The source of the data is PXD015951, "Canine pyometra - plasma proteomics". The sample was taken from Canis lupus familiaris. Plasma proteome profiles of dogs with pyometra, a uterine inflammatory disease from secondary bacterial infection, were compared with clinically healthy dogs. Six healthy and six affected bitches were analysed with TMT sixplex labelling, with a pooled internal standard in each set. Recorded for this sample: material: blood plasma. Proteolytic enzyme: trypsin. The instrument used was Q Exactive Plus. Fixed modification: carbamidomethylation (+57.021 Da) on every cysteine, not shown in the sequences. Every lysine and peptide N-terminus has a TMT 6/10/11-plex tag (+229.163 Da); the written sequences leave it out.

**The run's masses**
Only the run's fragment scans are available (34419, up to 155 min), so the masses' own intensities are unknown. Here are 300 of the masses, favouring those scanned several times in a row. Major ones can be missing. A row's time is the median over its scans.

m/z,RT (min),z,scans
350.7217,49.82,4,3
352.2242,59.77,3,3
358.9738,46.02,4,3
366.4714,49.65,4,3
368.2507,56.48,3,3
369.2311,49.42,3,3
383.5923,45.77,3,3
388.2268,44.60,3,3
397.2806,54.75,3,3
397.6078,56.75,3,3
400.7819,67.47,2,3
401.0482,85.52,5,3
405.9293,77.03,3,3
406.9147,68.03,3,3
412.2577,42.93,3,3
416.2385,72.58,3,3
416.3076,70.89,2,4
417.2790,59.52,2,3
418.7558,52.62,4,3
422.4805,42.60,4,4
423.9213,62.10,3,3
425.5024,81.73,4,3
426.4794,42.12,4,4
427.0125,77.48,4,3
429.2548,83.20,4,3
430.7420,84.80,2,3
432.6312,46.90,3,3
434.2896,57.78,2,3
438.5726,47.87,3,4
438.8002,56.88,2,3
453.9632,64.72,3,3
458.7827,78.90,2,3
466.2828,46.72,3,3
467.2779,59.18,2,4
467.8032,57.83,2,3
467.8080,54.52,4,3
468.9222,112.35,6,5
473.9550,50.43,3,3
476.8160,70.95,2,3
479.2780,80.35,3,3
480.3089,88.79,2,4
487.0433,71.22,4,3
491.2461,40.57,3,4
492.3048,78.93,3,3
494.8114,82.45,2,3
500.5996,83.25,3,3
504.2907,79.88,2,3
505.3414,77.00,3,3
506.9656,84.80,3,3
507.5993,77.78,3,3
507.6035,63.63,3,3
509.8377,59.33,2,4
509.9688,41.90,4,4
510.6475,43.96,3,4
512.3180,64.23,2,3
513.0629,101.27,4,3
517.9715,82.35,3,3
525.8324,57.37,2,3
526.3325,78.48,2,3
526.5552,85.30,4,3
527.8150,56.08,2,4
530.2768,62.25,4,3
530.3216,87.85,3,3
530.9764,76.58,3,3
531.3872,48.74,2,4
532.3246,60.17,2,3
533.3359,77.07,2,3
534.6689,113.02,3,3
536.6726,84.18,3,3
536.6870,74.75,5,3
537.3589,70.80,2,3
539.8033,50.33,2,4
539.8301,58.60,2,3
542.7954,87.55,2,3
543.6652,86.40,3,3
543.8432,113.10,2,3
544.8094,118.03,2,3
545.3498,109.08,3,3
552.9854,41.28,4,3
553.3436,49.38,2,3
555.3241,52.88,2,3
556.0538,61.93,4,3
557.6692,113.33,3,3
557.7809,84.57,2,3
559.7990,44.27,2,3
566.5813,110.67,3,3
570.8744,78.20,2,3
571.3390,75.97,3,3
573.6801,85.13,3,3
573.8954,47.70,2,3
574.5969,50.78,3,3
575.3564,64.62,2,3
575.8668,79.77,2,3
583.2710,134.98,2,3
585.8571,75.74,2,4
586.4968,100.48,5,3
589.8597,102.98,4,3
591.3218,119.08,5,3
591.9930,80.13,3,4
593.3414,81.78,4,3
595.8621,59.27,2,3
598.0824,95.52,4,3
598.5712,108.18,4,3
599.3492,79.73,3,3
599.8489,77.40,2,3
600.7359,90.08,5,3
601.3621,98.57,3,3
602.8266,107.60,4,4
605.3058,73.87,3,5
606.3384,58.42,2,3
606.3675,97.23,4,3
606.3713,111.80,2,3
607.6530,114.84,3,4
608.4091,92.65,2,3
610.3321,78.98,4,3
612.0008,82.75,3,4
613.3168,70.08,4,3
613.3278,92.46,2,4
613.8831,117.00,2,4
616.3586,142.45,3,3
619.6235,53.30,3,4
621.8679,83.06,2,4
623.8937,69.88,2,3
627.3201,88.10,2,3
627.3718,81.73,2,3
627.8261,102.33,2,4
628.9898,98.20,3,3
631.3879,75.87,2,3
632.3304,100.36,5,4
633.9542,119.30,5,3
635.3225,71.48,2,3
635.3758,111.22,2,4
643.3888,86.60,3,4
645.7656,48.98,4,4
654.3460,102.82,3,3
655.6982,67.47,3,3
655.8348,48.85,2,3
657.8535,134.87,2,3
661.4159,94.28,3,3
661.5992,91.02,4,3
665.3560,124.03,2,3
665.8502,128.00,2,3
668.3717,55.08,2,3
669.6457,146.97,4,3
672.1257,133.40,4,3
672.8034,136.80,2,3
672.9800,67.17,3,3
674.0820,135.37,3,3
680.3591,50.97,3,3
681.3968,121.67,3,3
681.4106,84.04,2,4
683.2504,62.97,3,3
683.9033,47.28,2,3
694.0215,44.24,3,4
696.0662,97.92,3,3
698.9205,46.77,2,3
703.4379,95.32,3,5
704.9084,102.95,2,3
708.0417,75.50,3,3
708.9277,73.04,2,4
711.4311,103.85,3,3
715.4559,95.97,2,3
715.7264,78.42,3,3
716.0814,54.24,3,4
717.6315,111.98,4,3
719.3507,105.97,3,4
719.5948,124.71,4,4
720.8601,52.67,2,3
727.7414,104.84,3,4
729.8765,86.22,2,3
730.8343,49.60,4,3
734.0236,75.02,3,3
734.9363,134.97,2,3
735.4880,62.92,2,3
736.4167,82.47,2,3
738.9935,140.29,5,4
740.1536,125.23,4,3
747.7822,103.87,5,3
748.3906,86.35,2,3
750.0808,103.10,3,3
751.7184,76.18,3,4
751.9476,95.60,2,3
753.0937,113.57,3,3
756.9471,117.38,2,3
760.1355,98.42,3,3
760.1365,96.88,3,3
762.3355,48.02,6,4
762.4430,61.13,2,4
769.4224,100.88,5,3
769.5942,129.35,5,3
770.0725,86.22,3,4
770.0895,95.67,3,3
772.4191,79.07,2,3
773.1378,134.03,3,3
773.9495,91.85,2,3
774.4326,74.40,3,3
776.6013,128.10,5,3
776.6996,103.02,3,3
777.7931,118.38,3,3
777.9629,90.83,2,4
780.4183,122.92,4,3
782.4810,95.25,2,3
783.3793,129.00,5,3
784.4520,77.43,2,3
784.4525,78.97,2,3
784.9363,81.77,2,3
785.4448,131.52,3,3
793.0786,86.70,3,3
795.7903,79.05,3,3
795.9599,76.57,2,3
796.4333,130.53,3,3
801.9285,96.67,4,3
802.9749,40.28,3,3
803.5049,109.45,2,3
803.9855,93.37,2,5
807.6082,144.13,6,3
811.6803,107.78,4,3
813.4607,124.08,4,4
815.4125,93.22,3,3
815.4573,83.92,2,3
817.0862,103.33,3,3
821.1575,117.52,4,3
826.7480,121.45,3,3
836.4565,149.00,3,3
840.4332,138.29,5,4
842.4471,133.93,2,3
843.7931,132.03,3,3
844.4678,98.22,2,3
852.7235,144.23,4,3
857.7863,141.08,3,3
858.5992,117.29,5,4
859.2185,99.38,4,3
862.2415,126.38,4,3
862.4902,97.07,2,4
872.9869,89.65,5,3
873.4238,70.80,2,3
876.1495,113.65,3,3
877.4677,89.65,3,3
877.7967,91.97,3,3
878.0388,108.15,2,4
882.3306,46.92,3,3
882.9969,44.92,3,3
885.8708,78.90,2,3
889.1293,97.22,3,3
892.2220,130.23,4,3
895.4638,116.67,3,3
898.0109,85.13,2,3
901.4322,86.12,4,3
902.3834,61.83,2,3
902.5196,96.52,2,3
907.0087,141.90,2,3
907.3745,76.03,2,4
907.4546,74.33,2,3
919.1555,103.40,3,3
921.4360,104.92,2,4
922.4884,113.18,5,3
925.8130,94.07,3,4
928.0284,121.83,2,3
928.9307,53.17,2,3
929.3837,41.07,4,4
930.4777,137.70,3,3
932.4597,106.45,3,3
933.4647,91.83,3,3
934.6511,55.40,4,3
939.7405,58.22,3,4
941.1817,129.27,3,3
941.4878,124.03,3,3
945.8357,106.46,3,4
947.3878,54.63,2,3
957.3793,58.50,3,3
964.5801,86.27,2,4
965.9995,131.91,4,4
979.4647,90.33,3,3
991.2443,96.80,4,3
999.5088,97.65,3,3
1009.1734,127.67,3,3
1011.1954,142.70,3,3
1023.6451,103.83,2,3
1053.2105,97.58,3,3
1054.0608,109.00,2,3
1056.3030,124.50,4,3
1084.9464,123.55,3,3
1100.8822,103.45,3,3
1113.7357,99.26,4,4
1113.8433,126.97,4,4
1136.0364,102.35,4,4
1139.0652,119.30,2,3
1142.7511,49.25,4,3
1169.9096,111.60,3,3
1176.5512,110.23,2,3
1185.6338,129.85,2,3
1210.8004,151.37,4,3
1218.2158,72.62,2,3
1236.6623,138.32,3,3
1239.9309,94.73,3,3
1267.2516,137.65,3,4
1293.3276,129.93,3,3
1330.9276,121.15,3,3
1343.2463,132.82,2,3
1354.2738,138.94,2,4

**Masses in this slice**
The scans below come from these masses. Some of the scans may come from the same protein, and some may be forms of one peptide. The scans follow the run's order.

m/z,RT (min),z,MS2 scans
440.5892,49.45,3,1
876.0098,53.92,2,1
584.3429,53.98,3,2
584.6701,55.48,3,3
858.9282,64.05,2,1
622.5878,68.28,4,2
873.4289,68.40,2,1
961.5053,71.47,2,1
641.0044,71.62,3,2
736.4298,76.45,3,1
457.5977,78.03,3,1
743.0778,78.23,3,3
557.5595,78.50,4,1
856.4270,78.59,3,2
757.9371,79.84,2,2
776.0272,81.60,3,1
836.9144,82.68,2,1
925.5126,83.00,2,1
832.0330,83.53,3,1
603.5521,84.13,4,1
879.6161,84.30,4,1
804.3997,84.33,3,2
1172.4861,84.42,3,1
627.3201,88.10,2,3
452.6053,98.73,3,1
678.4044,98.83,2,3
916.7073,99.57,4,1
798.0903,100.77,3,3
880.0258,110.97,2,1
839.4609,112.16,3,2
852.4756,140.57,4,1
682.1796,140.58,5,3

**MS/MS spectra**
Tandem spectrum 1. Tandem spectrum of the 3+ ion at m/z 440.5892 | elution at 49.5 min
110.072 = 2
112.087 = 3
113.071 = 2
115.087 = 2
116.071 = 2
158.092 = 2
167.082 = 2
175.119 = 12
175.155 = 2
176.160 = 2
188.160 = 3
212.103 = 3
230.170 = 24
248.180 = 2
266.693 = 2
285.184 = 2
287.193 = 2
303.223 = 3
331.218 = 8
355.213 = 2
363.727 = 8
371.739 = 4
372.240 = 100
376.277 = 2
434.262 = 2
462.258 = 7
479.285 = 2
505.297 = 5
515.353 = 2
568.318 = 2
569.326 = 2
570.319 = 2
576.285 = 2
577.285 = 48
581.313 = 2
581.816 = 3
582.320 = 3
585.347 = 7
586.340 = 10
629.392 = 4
Candidate: TMDPNKR (95%)
Annotation: 372.240 y4++, 577.285 b3, 230.170 intact tag, 175.119 y1, 363.727 y4-NH3++, 331.218 b1, 462.258 b2, 629.392 y3-NH3, 212.103 internal-PN, 303.223 a1, 112.087 Imm-R-NH3, 158.092 y1-NH3, 434.262 a2, 515.353 y2-NH3, 266.693 y2++

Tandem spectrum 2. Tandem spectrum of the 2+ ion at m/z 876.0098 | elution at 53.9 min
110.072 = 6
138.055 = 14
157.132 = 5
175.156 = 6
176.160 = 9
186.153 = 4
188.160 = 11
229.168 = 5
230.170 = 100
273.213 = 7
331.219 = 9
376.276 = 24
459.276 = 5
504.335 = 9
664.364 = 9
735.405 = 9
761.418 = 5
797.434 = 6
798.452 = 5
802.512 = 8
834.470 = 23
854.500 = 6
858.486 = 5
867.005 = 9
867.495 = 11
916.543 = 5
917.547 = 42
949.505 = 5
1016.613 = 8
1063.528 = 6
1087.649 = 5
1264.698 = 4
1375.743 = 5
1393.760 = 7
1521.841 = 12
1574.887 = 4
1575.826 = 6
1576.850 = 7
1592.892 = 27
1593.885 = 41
Candidate: TKNDVACQK (99%)
Annotation: 230.170 intact tag, 917.547 b4, 376.276 y1, 834.470 y5, 867.495 parent-NH3++, 867.005 parent-H2O++, 735.405 y4, 664.364 y3, 331.219 b1, 504.335 y2, 802.512 b3, 1016.613 b5, 1063.528 y7, 1375.743 b8, 1087.649 b6, 459.276 b4++, 949.505 y6

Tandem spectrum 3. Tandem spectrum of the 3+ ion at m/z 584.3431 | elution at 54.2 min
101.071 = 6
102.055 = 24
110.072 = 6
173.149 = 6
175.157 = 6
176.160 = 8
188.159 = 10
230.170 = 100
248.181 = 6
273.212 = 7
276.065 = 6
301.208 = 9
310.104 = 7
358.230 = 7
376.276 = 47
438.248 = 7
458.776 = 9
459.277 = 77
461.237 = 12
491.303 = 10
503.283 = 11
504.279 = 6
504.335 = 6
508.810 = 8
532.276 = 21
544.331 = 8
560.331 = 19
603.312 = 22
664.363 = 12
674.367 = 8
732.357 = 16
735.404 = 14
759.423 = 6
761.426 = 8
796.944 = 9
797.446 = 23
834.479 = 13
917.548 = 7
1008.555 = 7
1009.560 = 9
The same neutral mass as scan 2, in a different charge state and at about the same time. Recurring here: scan 2's b4, b4++, y1, y2, y3, y4 and y5.
Candidate: TKNDVACQK (99%)
Annotation: 230.170 intact tag, 459.277 b4++, 376.276 y1, 532.276 y7++, 735.404 y4, 834.479 y5, 664.363 y3, 508.810 b5++, 544.331 b6++, 917.548 b4, 504.335 y2, 101.071 Imm-Q

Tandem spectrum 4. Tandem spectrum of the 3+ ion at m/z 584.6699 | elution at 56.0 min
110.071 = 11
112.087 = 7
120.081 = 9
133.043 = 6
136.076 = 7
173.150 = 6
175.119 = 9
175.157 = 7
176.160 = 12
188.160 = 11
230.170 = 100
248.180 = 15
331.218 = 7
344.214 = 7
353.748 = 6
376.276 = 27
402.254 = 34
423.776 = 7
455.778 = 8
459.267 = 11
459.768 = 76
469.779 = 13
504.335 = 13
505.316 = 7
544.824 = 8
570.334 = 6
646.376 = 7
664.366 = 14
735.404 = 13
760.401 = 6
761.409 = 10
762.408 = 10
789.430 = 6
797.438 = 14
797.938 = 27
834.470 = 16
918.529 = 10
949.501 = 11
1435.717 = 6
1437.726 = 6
Against scan 3, this peptide measures about 0.98 Da heavier. Recurring here: that scan's y1, y2, y3, y4 and y5. Moved by the same mass, divided by the ion's charge: scan 3's b4 to 918.529, b4++ to 459.768, b6++ to 544.824.
Candidate: TKN[+0.9840]DVACQK (99%)
Annotation: 230.170 intact tag, 459.768 b4++, 402.254 b3++, 376.276 y1, 834.470 y5, 664.366 y3, 504.335 y2, 735.404 y4, 949.501 y6, 918.529 b4, 544.824 b6++, 331.218 b1, 133.043 Imm-C(cam)

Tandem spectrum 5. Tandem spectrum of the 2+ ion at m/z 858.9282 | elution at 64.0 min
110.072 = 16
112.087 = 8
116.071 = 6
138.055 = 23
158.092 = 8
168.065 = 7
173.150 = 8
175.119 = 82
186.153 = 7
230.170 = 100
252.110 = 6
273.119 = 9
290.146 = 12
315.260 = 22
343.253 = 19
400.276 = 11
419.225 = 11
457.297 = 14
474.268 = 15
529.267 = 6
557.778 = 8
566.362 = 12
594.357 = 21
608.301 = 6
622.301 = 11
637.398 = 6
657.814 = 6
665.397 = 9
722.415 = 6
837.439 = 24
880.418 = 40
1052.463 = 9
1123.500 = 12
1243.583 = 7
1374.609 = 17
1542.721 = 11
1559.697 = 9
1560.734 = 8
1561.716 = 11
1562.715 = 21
Candidate: IGGHAGDYGGEALDR (99%)
Annotation: 230.170 intact tag, 175.119 y1, 880.418 y8, 837.439 b7, 315.260 a1, 594.357 b4, 343.253 b1, 1374.609 y14, 110.072 Imm-H, 474.268 y4, 457.297 b3, 290.146 y2, 566.362 a4, 1123.500 y11, 400.276 b2, 622.301 b11++, 419.225 b7++, 273.119 y2-NH3, 1052.463 y10, 665.397 b5, 158.092 y1-NH3, 557.778 b10++, 112.087 Imm-R-NH3, 1243.583 b11, 529.267 b9++, 252.110 internal-GGH, 722.415 b6, 657.814 b12++, 637.398 a5

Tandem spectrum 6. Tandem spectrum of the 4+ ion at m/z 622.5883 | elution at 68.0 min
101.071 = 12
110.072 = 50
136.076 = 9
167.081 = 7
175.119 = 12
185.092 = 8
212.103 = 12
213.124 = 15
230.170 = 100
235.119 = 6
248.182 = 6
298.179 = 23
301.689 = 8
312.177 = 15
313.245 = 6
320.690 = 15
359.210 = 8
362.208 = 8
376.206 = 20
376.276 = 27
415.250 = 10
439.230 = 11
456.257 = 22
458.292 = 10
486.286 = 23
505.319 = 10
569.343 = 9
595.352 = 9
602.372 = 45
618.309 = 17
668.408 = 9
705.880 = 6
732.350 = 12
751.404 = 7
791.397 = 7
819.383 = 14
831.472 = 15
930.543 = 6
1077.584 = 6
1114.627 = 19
Candidate: WSDNSPHKPNYTPEK (99%)
Annotation: 230.170 intact tag, 110.072 Imm-H, 602.372 y3, 376.276 y1, 618.309 b3, 819.383 b5, 732.350 b4, 505.319 y2, 136.076 Imm-Y, 301.689 y3++, 1077.584 y7, 705.880 b8++

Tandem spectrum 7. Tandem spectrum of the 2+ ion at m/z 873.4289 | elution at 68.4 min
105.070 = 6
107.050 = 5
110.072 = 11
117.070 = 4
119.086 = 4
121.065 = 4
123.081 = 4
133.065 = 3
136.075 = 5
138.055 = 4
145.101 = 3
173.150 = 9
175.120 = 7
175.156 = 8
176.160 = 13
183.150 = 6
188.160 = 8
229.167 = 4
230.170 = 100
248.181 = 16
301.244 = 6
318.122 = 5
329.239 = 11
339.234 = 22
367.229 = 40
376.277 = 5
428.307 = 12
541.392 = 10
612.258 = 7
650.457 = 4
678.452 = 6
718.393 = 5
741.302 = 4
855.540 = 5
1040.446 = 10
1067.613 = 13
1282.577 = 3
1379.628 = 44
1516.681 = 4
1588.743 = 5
Candidate: HPLEGLEENYCR (99%)
Annotation: 230.170 intact tag, 1379.628 y11, 367.229 b1, 339.234 a1, 110.072 Imm-H, 1040.446 y8, 175.120 y1, 612.258 y4, 136.075 Imm-Y, 318.122 y2-NH3, 741.302 y5, 1282.577 y10

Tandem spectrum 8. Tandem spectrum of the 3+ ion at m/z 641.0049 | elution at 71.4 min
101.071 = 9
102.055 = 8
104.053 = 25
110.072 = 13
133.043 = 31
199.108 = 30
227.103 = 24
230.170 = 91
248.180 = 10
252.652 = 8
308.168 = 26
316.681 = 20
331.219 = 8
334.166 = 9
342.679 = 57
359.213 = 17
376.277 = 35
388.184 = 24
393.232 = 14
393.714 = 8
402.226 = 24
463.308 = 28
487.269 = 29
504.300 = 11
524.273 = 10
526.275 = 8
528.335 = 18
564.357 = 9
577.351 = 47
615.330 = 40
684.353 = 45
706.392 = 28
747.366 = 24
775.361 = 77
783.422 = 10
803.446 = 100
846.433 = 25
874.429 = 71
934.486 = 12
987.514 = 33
Candidate: EQQCVIMPENSK (99%)
Annotation: 803.446 y5, 230.170 intact tag, 775.361 b4, 874.429 b5, 577.351 y3, 615.330 b3, 376.277 y1, 987.514 b6, 133.043 Imm-C(cam), 199.108 internal-PE-CO, 487.269 b2, 463.308 y2, 706.392 y4, 846.433 a5, 104.053 Imm-M, 227.103 internal-PE, 747.366 a4, 402.226 y5++, 359.213 b1, 934.486 y6, 101.071 Imm-Q, 102.055 Imm-E, 393.714 y5-NH3++, 331.219 a1

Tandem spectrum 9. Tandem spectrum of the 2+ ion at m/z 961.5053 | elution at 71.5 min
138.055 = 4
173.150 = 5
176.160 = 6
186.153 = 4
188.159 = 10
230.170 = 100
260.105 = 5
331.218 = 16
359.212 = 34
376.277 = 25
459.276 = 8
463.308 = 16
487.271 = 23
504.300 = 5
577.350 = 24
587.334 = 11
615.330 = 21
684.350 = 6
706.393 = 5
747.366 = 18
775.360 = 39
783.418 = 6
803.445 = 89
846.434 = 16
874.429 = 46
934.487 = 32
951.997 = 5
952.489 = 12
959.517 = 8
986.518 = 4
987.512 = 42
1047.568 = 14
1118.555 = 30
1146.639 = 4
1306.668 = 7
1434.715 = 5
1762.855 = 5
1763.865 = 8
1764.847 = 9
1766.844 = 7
Candidate: EQQCVIMPENSK with an M+1 precursor (99%)
Annotation: 230.170 intact tag, 803.445 y5, 874.429 b5, 987.512 b6, 775.360 b4, 359.212 b1, 934.487 y6, 1118.555 b7, 376.277 y1, 577.350 y3, 487.271 b2, 615.330 b3, 747.366 a4, 463.308 y2, 331.218 a1, 846.434 a5, 1047.568 y7, 952.489 parent-NH3++, 587.334 a3, 459.276 a2, 959.517 a6, 1306.668 y9, 951.997 parent-H2O++, 1434.715 y10, 706.393 y4, 260.105 internal-CV, 1146.639 y8

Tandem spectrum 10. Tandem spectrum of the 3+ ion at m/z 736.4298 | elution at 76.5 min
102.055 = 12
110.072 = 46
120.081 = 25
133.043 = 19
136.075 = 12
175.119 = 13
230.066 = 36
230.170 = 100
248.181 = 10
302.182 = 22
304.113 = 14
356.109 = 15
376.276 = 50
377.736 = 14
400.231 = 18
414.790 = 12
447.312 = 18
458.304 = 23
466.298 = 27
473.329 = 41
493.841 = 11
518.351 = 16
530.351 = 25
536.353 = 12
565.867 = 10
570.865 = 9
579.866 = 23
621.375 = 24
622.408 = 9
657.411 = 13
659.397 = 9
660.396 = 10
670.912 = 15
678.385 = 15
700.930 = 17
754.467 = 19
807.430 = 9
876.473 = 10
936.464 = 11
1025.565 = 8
Candidate: KQLSVGSIEECAAK (99%)
Annotation: 230.170 intact tag, 376.276 y1, 579.866 b7++, 458.304 b4++, 133.043 Imm-C(cam), 447.312 y2, 700.930 b9++, 518.351 y3, 678.385 y4, 102.055 Imm-E, 536.353 b6++, 414.790 b3++, 936.464 y6, 570.865 b7-H2O++, 807.430 y5

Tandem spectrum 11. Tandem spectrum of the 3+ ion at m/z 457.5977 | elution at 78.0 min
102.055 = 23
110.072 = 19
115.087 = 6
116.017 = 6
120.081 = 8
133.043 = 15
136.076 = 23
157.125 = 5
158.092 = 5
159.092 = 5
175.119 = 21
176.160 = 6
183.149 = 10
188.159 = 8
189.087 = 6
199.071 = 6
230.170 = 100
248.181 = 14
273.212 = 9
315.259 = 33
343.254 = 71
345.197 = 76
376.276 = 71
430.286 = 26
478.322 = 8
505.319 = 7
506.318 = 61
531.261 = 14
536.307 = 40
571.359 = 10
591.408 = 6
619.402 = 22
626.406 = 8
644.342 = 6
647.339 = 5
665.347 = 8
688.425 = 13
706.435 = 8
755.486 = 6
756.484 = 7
Candidate: IYLSECK (99%)
Annotation: 230.170 intact tag, 343.254 b1, 376.276 y1, 506.318 b2, 536.307 y2, 315.259 a1, 136.076 Imm-Y, 102.055 Imm-E, 619.402 b3, 133.043 Imm-C(cam), 688.425 b4-H2O, 665.347 y3, 706.435 b4, 478.322 a2, 591.408 a3, 647.339 y3-H2O

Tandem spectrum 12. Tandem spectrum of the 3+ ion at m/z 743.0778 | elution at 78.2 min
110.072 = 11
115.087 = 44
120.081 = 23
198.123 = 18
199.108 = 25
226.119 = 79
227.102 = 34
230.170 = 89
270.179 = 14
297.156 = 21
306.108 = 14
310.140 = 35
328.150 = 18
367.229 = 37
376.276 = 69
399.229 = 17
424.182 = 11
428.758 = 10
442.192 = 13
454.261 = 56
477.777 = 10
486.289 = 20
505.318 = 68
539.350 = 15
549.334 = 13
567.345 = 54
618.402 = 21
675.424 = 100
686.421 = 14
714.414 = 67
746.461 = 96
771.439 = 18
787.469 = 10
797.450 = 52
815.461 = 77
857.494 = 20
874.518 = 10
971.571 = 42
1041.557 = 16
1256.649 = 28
Candidate: HSIFTPETNPQAGLEK (99%)
Annotation: 675.424 y4, 746.461 y5, 230.170 intact tag, 226.119 internal-PQ, 815.461 b5, 376.276 y1, 505.318 y2, 714.414 b4, 454.261 b2, 567.345 b3, 797.450 b5-H2O, 971.571 y7, 367.229 b1, 310.140 internal-TPE-H2O, 227.102 internal-PE, 1256.649 b9, 199.108 internal-TP, 120.081 Imm-F, 297.156 internal-PQA, 618.402 y3, 486.289 y7++, 857.494 y6-NH3, 328.150 internal-TPE, 198.123 internal-PQ-CO, 399.229 b5-H2O++, 1041.557 b7, 539.350 a3, 686.421 a4, 549.334 b3-H2O, 442.192 internal-PETN, 110.072 Imm-H, 787.469 a5, 874.518 y6, 477.777 y7-NH3++, 428.758 y6-H2O++

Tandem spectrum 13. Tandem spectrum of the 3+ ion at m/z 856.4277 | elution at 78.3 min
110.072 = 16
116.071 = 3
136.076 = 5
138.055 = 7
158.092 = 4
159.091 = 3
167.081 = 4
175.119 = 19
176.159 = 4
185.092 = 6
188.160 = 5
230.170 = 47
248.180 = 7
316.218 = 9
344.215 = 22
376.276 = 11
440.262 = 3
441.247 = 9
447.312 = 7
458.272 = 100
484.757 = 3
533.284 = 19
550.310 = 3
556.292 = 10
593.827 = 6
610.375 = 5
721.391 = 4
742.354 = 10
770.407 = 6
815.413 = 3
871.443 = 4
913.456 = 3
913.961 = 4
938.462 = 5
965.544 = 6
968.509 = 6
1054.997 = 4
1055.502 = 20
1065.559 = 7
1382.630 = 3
Candidate: NPDADKSPWCYTTDPSVR (90%)
Annotation: 458.272 y4, 230.170 intact tag, 344.215 b1, 1055.502 b14++, 175.119 y1, 742.354 b5, 556.292 b3, 441.247 y4-NH3, 316.218 a1, 593.827 b7++, 185.092 internal-SP, 136.076 Imm-Y, 938.462 y8, 1054.997 y16-H2O++, 158.092 y1-NH3, 913.961 y13++ isotope, 167.081 internal-SP-H2O, 159.091 Imm-W, 550.310 b6++, 440.262 y4-H2O, 913.456 y13++, 815.413 b10++

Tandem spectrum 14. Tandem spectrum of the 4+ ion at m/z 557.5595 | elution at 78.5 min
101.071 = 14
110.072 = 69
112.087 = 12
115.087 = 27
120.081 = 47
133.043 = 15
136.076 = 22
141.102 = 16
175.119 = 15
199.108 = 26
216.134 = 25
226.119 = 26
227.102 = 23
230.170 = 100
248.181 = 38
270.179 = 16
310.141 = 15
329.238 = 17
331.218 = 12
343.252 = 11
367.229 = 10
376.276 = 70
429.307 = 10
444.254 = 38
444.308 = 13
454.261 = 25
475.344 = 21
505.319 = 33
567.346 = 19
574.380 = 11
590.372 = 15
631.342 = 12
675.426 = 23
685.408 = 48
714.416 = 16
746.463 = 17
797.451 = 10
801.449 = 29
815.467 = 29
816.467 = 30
The same neutral mass as scan 12, at another charge and at about the same time. The peaks in common include that scan's b2, b3, b4, b5, y1, y2, y4 and y5.
Candidate: HSIFTPETNPQAGLEK (99%)
Annotation: 230.170 intact tag, 376.276 y1, 110.072 Imm-H, 120.081 Imm-F, 505.319 y2, 816.467 b5 isotope, 815.467 b5, 454.261 b2, 675.426 y4, 567.346 b3, 746.463 y5, 714.416 b4, 101.071 Imm-Q, 797.451 b5-H2O, 367.229 b1

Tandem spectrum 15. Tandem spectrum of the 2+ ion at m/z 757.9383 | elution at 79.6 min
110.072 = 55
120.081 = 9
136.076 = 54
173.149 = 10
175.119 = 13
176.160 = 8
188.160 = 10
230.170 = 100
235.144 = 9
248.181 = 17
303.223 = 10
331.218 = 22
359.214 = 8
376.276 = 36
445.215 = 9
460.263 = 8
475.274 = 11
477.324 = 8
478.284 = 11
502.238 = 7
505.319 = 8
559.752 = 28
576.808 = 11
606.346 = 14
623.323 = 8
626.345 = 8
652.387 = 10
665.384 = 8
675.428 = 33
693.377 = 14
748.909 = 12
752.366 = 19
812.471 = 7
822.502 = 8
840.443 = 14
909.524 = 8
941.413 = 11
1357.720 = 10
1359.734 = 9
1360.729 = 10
Candidate: TFQSFPTTK (99%)
Annotation: 230.170 intact tag, 376.276 y1, 675.428 y4, 331.218 b1, 840.443 b5, 606.346 b3, 693.377 b4, 478.284 b2, 303.223 a1, 120.081 Imm-F, 477.324 y2, 909.524 y6, 665.384 a4

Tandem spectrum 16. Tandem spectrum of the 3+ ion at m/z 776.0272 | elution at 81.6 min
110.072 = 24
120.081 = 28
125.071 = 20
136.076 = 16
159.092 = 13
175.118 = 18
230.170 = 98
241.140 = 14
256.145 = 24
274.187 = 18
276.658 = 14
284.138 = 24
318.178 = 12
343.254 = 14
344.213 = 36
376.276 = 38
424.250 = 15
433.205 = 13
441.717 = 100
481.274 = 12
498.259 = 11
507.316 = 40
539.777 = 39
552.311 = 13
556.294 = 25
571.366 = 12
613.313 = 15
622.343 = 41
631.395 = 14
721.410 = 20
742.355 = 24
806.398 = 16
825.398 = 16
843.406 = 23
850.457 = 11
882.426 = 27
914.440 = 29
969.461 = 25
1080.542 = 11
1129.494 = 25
Candidate: NPDGETAPWCYTTNSEVR (99%)
Annotation: 230.170 intact tag, 344.213 b1, 914.440 b7, 969.461 y8, 556.294 b3, 1129.494 y9, 742.355 b5, 843.406 b6, 175.118 y1, 274.187 y2, 825.398 b6-H2O, 136.076 Imm-Y, 806.398 y7, 613.313 b4, 159.092 Imm-W
Apparently also in the isolation window: GHGATNDLTFTEEVDMK [z=3] - 376.276 y1, 424.250 b2, 481.274 b3, 507.316 y2, 552.311 b4, 622.343 y3, 721.410 y4, 850.457 y5, 882.426 b7, 1080.542 y7

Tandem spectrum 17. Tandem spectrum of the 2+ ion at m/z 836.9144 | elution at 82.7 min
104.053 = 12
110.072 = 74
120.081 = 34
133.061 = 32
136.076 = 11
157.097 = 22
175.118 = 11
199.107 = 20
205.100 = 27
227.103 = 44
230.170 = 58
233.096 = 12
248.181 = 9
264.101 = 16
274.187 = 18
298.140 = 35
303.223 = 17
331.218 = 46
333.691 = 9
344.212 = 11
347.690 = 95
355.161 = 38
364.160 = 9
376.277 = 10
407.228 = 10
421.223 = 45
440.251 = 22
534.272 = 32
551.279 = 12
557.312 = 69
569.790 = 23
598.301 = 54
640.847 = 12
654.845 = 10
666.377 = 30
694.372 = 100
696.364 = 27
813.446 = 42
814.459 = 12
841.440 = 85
Candidate: TPEHFPEAGLTMN (99%)
Annotation: 694.372 b4, 841.440 b5, 110.072 Imm-H, 557.312 b3, 230.170 intact tag, 598.301 b9++, 331.218 b1, 227.103 internal-PE, 813.446 a5, 355.161 internal-PEAG, 298.140 internal-PEA, 120.081 Imm-F, 133.061 y1, 534.272 b7++, 666.377 a4, 696.364 b11-H2O++, 205.100 internal-TM-CO, 569.790 b8++, 199.107 internal-PE-CO, 303.223 a1, 264.101 y2, 233.096 internal-TM, 104.053 Imm-M, 654.845 b10++, 364.160 internal-PEH

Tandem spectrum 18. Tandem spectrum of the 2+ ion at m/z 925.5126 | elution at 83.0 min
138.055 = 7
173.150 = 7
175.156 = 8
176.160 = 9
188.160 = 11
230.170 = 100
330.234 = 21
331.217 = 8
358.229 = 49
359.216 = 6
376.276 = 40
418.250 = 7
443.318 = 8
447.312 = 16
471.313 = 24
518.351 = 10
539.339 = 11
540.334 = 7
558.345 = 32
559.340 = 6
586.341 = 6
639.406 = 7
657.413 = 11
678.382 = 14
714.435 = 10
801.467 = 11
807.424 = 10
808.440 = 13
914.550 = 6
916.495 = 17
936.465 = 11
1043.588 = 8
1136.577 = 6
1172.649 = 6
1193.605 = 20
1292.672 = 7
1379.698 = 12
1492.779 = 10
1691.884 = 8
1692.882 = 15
Against scan 10, the neutral mass is about 357.26 Da lighter. The peaks in common include that scan's y1, y2, y3, y4, y5 and y6.
Candidate: QLSVGSIEECAAK (99%)
Annotation: 230.170 intact tag, 358.229 b1, 376.276 y1, 558.345 b3, 471.313 b2, 330.234 a1, 1193.605 y9, 916.495 parent-H2O++, 447.312 y2, 678.382 y4, 1379.698 y11, 657.413 b4, 936.465 y6, 801.467 b6, 807.424 y5, 714.435 b5, 1492.779 y12, 518.351 y3, 1043.588 b8, 443.318 a2, 540.334 b3-H2O, 639.406 b4-H2O, 1292.672 y10, 914.550 b7, 1136.577 y8

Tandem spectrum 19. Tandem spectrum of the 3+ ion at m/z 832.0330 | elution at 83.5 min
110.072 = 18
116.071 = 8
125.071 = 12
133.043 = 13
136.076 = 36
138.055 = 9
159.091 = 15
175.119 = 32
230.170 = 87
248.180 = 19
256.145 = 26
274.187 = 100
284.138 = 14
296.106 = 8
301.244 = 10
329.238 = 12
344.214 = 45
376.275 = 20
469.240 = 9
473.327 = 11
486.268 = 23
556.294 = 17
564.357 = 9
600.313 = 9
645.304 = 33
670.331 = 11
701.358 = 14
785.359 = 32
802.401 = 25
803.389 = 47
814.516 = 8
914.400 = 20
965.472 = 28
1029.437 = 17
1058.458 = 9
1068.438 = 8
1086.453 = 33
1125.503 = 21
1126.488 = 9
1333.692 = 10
Candidate: NPDNDEN[+0.9840]GPWCYTTNPDVR (99%)
Annotation: 274.187 y2, 230.170 intact tag, 344.214 b1, 136.076 Imm-Y, 1086.453 b8, 175.119 y1, 785.359 b5, 965.472 y8, 256.145 internal-PW-CO, 802.401 y7, 486.268 y4, 1125.503 y9, 914.400 b6, 556.294 b3, 1029.437 b7, 159.091 Imm-W, 284.138 internal-PW, 701.358 y6, 133.043 Imm-C(cam), 670.331 b4, 600.313 y5, 1058.458 a8, 469.240 y4-NH3, 1068.438 b8-H2O

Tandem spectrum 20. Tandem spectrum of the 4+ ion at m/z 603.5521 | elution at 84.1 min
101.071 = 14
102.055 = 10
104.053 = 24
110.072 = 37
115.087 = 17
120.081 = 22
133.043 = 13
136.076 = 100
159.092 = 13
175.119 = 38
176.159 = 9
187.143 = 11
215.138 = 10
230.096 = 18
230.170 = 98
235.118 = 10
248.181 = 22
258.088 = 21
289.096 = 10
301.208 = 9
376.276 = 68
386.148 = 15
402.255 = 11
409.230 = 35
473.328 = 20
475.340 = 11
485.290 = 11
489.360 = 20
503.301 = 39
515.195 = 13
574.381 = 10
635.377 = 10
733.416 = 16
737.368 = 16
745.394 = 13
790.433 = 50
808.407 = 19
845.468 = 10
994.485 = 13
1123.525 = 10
Candidate: ATTVMGIPCQEWAAQEPHR (99%)
Annotation: 230.170 intact tag, 790.433 b6, 503.301 b3, 175.119 y1, 110.072 Imm-H, 409.230 y3, 104.053 Imm-M, 808.407 y7, 737.368 y6, 733.416 b5, 386.148 internal-PCQ, 101.071 Imm-Q, 133.043 Imm-C(cam), 994.485 y8, 159.092 Imm-W, 515.195 internal-PCQE, 485.290 b3-H2O, 402.255 b2, 102.055 Imm-E, 1123.525 y9, 301.208 b1

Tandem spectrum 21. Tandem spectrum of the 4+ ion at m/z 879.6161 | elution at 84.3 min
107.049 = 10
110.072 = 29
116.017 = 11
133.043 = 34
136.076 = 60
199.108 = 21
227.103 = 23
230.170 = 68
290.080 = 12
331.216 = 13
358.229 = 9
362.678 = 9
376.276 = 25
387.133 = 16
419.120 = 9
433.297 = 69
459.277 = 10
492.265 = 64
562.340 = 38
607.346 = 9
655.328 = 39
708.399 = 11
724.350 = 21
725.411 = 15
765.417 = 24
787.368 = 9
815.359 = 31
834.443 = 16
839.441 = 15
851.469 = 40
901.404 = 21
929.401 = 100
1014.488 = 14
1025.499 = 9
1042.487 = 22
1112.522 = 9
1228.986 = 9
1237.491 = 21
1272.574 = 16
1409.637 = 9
Candidate: FDYCNIPECEEECMHCSGENYEGK (99%)
Annotation: 929.401 b5, 433.297 y2, 230.170 intact tag, 492.265 b2, 136.076 Imm-Y, 655.328 b3, 562.340 y3, 133.043 Imm-C(cam), 815.359 b4, 110.072 Imm-H, 376.276 y1, 227.103 internal-PE, 1042.487 b6, 1237.491 y18++, 901.404 a5, 199.108 internal-PE-CO, 1272.574 y9, 387.133 internal-PEC, 839.441 y5, 1014.488 a6, 290.080 internal-EC, 1409.637 y10, 787.368 a4, 419.120 internal-ECE

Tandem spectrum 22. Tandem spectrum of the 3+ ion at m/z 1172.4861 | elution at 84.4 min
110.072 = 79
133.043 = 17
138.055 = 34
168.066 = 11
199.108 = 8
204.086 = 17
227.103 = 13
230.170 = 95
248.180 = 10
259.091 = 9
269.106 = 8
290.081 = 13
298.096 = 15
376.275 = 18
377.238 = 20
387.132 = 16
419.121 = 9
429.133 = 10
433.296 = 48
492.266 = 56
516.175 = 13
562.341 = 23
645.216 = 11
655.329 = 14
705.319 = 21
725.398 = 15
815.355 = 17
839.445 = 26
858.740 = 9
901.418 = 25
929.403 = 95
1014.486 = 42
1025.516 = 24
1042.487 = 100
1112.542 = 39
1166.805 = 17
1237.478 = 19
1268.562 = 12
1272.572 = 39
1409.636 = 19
The same neutral mass as scan 21, in a different charge state and at about the same time. Shared peaks include scan 21's b6, y1, y2, y3, y5, y9, y10 and y18++.
Candidate: FDYCNIPECEEECMHCSGENYEGK (99%)
Annotation: 1042.487 b6, 230.170 intact tag, 929.403 b5, 110.072 Imm-H, 492.266 b2, 433.296 y2, 1014.486 a6, 1112.542 y8, 1272.572 y9, 839.445 y5, 1025.516 y7, 562.341 y3, 705.319 y10++, 377.238 b1, 1237.478 y18++, 1409.636 y10, 376.275 y1, 815.355 b4, 1166.805 parent-NH3+++, 133.043 Imm-C(cam), 387.132 internal-PEC, 725.398 y4, 298.096 internal-HC, 655.329 b3, 290.081 internal-EC, 227.103 internal-PE, 516.175 internal-PECE, 645.216 internal-PECEE, 259.091 internal-EE, 419.121 internal-ECE, 199.108 internal-PE-CO, 269.106 internal-MH

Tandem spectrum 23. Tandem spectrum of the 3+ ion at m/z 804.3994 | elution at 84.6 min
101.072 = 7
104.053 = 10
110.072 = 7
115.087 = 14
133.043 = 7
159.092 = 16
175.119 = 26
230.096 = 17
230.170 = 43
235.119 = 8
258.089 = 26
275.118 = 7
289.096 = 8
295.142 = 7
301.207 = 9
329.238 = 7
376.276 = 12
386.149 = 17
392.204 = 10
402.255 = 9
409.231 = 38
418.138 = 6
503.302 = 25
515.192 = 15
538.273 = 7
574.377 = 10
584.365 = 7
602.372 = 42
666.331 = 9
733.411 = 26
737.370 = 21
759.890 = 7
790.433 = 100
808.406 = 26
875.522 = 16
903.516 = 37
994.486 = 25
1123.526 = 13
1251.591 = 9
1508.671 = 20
Same neutral mass as scan 20, in a different charge state and at about the same time. Recurring here: that scan's b5, b6, y1, y3, y6, y7, y8 and y9.
Candidate: ATTVMGIPCQEWAAQEPHR (99%)
Annotation: 790.433 b6, 230.170 intact tag, 602.372 b4, 409.231 y3, 903.516 b7, 175.119 y1, 258.089 internal-PC, 808.406 y7, 733.411 b5, 994.486 y8, 503.302 b3, 737.370 y6, 1508.671 y12, 386.149 internal-PCQ, 230.096 internal-PC-CO, 159.092 Imm-W, 875.522 a7, 515.192 internal-PCQE, 1123.526 y9, 104.053 Imm-M, 392.204 y3-NH3, 574.377 a4, 1251.591 y10, 666.331 y5, 402.255 b2, 301.207 b1, 235.119 internal-PH, 289.096 internal-CQ, 101.072 Imm-Q, 584.365 b4-H2O, 110.072 Imm-H, 538.273 y4, 133.043 Imm-C(cam), 418.138 internal-CQE

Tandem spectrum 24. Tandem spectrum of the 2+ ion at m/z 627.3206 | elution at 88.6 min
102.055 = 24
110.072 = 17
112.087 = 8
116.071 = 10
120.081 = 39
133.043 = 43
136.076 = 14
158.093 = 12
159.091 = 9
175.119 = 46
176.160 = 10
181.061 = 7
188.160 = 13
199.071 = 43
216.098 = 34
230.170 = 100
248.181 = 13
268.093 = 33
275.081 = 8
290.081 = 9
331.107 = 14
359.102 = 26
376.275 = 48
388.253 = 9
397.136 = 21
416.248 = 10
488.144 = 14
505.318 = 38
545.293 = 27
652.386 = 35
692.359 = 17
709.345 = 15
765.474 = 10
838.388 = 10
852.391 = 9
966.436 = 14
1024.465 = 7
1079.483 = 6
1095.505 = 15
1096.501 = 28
Candidate: WEFCNLR (99%)
Annotation: 230.170 intact tag, 175.119 y1, 133.043 Imm-C(cam), 120.081 Imm-F, 545.293 b2, 102.055 Imm-E, 692.359 b3, 709.345 y5, 966.436 b5, 158.093 y1-NH3, 416.248 b1, 838.388 y6, 852.391 b4, 388.253 a1, 159.091 Imm-W, 112.087 Imm-R-NH3

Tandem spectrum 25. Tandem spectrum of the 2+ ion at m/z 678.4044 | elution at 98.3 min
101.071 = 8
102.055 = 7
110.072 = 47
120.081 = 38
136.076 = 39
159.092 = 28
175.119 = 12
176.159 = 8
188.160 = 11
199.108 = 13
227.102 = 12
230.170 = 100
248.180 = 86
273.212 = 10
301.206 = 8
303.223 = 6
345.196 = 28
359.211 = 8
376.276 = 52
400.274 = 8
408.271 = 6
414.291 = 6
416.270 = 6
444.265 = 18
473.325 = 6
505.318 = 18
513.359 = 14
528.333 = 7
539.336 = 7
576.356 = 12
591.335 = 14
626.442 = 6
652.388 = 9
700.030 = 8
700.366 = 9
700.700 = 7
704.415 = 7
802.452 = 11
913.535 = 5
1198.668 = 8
Candidate: DVFLFEK (99%)
Annotation: 230.170 intact tag, 376.276 y1, 120.081 Imm-F, 345.196 b1, 505.318 y2, 444.265 b2, 591.335 b3, 652.388 y3, 704.415 b4, 102.055 Imm-E, 416.270 a2

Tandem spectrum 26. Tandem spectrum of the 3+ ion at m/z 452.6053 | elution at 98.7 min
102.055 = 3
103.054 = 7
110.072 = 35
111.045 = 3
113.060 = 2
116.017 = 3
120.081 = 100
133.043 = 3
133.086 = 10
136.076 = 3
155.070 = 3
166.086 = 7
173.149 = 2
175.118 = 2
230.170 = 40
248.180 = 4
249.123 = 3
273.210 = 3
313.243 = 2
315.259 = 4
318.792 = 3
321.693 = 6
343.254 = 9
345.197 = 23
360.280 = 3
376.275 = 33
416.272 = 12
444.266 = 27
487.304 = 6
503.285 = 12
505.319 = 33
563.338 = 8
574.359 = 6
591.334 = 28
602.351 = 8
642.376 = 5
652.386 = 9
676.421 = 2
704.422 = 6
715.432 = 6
The same neutral mass as scan 25, at another charge and at about the same time. Recurring here: that scan's b1, b2, b3, b4, y1, y2 and y3.
Candidate: DVFLFEK (99%)
Annotation: 120.081 Imm-F, 230.170 intact tag, 505.319 y2, 376.275 y1, 591.334 b3, 444.266 b2, 345.197 b1, 416.272 a2, 652.386 y3, 563.338 a3, 704.422 b4, 487.304 y2-H2O, 102.055 Imm-E, 676.421 a4

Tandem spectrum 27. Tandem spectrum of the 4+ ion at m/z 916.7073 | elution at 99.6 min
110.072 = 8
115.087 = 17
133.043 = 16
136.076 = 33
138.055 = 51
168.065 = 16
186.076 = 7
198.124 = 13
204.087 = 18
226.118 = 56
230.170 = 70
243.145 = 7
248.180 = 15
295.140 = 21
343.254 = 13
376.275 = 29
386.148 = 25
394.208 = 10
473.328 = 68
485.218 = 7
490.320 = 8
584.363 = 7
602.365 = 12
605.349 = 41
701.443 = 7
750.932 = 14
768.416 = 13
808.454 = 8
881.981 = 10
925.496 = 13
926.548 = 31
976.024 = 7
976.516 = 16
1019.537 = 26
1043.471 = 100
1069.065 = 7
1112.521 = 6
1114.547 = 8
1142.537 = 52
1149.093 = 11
Candidate: LFDYCDVPQCVSTSFDCGKPQVEPK (99%)
Annotation: 1043.471 b6, 230.170 intact tag, 473.328 y2, 226.118 internal-PQ, 1142.537 b7, 605.349 b3, 136.076 Imm-Y, 926.548 y6, 376.275 y1, 1019.537 y14++, 386.148 internal-PQC, 133.043 Imm-C(cam), 750.932 y9++, 343.254 b1, 768.416 b4, 925.496 y12++, 198.124 internal-PQ-CO, 602.365 y3, 1149.093 y16++, 881.981 y11++, 1114.547 a7, 808.454 y10++, 490.320 b2, 701.443 y4, 1069.065 y15++, 485.218 internal-VPQC, 976.024 y13++, 584.363 y3-H2O

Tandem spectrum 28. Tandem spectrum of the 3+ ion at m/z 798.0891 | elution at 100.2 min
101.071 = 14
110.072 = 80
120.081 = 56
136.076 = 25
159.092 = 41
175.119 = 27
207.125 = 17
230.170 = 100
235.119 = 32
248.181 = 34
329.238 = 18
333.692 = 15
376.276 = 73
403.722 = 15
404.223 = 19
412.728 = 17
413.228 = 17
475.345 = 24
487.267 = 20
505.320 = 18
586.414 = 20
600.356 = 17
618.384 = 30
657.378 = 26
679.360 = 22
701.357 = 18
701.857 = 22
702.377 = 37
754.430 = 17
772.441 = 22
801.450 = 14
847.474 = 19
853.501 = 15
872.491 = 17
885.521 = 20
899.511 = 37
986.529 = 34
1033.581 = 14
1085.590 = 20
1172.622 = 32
Candidate: VVGGCVANPHSWPWQISLR (99%)
Annotation: 230.170 intact tag, 110.072 Imm-H, 159.092 Imm-W, 702.377 b5, 899.511 y7, 986.529 b8, 1172.622 y9, 175.119 y1, 1085.590 y8, 329.238 b1, 872.491 b7, 101.071 Imm-Q, 801.450 b6
Apparently also in the isolation window: EQIGPVTQEFWDNLEK [z=3] - 376.276 y1, 505.320 y2, 600.356 b3, 657.378 b4, 754.430 b5, 847.474 y5, 853.501 b6

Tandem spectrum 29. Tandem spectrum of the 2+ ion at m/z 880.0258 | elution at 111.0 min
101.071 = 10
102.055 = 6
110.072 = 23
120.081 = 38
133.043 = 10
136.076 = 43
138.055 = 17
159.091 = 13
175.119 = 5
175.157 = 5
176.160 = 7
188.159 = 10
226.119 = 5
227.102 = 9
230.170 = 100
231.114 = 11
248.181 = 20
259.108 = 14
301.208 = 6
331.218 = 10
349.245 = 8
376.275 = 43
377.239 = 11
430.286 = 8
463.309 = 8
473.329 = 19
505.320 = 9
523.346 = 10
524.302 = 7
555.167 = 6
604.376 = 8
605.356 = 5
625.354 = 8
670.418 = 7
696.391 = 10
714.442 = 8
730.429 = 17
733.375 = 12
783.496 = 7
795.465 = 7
Candidate: FFTAVSTVLTSK (99%)
Annotation: 230.170 intact tag, 376.275 y1, 120.081 Imm-F, 377.239 b1, 696.391 b4, 625.354 b3, 349.245 a1, 463.309 y2, 795.465 b5, 524.302 b2

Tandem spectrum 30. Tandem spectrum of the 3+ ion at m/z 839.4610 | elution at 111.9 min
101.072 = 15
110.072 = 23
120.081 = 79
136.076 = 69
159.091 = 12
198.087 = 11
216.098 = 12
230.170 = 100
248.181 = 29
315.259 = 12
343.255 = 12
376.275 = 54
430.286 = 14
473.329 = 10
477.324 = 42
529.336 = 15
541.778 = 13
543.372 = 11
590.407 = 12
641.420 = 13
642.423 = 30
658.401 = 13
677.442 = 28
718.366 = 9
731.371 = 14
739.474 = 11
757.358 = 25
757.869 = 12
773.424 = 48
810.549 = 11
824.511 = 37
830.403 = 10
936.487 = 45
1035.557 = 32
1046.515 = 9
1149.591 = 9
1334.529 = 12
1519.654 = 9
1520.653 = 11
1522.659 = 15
Candidate: SLLDDYVNTQGASVFSLTK (99%)
Annotation: 230.170 intact tag, 120.081 Imm-F, 136.076 Imm-Y, 376.275 y1, 773.424 b5, 936.487 b6, 477.324 y2, 824.511 y5, 1035.557 b7, 677.442 y4, 101.072 Imm-Q, 430.286 b2, 658.401 b4, 216.098 internal-NT, 590.407 y3, 543.372 b3, 198.087 internal-NT-H2O, 1149.591 b8

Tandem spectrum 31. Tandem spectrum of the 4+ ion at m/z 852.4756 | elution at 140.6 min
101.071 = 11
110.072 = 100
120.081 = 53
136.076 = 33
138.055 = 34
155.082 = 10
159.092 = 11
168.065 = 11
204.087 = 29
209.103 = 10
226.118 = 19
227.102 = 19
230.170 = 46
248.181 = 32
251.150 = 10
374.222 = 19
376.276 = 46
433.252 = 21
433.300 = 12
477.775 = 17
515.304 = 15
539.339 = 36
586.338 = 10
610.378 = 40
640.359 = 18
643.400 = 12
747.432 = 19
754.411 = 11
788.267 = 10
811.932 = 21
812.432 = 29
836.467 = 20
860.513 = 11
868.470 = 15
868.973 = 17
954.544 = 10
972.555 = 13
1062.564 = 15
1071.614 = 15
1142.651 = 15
Candidate: VADALTTAVAHLDDLPGALSALSDLHAYK (99%)
Annotation: 110.072 Imm-H, 230.170 intact tag, 376.276 y1, 610.378 y3, 539.339 y2, 136.076 Imm-Y, 812.432 y21+++, 811.932 b14++, 836.467 y14++, 747.432 y4, 374.222 y4++, 226.118 internal-PGA, 640.359 b11++, 868.973 b15++ isotope, 1071.614 b9, 515.304 b3, 868.470 b15++, 1142.651 b10, 1062.564 y7, 972.555 b8, 860.513 y5, 754.411 b13++, 586.338 b4, 155.082 internal-PG, 209.103 internal-AH, 251.150 internal-HL, 954.544 b8-H2O

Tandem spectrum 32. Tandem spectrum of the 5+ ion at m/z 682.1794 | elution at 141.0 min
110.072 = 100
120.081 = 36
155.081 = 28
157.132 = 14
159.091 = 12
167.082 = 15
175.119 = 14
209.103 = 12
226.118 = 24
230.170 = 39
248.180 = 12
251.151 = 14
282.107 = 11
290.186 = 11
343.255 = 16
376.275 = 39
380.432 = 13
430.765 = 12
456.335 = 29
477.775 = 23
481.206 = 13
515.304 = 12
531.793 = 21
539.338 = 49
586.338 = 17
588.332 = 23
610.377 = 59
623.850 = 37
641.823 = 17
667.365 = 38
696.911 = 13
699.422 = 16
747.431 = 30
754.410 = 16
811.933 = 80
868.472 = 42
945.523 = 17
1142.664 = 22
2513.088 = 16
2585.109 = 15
The same neutral mass as scan 31, in a different charge state and at about the same time. The peaks in common include that scan's b10, b13++, b14++, b15++, y1, y2, y3 and y4.
Candidate: VADALTTAVAHLDDLPGALSALSDLHAYK (99%)
Annotation: 110.072 Imm-H, 811.933 b14++, 610.377 y3, 539.338 y2, 868.472 b15++, 376.275 y1, 230.170 intact tag, 667.365 y10++, 623.850 y9++, 747.431 y4, 155.081 internal-PG, 226.118 internal-PGA, 588.332 y8++, 1142.664 b10, 531.793 y7++, 586.338 b4, 945.523 b17++, 754.410 b13++, 699.422 b5, 251.151 internal-HL, 481.206 internal-HLDD, 696.911 b12++, 430.765 y5++, 515.304 b3, 209.103 internal-AH

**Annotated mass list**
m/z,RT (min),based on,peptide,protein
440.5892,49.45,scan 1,TMDPNKR,PLG
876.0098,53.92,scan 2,TKNDVACQK,PLG
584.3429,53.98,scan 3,TKNDVACQK,PLG
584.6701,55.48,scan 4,TKN[+0.9840]DVACQK,PLG
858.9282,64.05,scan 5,IGGHAGDYGGEALDR,HBA (or a close relative)
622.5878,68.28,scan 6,WSDNSPHKPNYTPEK,PLG
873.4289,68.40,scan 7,HPLEGLEENYCR,PLG
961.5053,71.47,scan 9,EQQCVIMPENSK with an M+1 precursor,PLG
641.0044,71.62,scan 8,EQQCVIMPENSK,PLG
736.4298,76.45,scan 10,KQLSVGSIEECAAK,PLG
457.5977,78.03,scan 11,IYLSECK,PLG
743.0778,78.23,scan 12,HSIFTPETNPQAGLEK,PLG
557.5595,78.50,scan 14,HSIFTPETNPQAGLEK,PLG
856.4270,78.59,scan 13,NPDADKSPWCYTTDPSVR,PLG
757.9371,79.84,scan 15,TFQSFPTTK,HBA (or a close relative)
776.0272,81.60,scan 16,NPDGETAPWCYTTNSEVR,PLG
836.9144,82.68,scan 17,TPEHFPEAGLTMN,PLG
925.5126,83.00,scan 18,QLSVGSIEECAAK,PLG
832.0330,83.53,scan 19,NPDNDEN[+0.9840]GPWCYTTNPDVR,PLG
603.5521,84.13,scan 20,ATTVMGIPCQEWAAQEPHR,PLG
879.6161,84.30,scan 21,FDYCNIPECEEECMHCSGENYEGK,PLG
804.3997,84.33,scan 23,ATTVMGIPCQEWAAQEPHR,PLG
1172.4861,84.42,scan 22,FDYCNIPECEEECMHCSGENYEGK,PLG
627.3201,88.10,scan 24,WEFCNLR,PLG
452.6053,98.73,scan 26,DVFLFEK,PLG
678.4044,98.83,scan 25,DVFLFEK,PLG
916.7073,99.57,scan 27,LFDYCDVPQCVSTSFDCGKPQVEPK,PLG
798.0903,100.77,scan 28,VVGGCVANPHSWPWQISLR,PLG
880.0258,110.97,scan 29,FFTAVSTVLTSK,a variant or close relative of HBA
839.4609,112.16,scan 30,SLLDDYVNTQGASVFSLTK,PLG
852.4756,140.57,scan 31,VADALTTAVAHLDDLPGALSALSDLHAYK,HBA (or a close relative)
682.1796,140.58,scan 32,VADALTTAVAHLDDLPGALSALSDLHAYK,HBA (or a close relative)

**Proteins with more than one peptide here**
- Scans 1, 2, 3, 4, 6, 7, 8, 9, 10, 11, 12, 13, 14, 16, 17, 18, 19, 20, 21, 22, 23, 24, 25, 26, 27, 28 and 30: 20 peptides of Plasminogen (PLG, A0A8C0N481). These scans cover residues 20-52, 70-81, 90-96, 98-104, 118-196, 247-253, 326-343, 414-426, 430-454, 496-530, 553-577 and 583-601 of its 812 residues.
- Scans 5, 15, 29, 31 and 32: 4 peptides of Hemoglobin subunit alpha (HBA, P60529) or of its close relatives.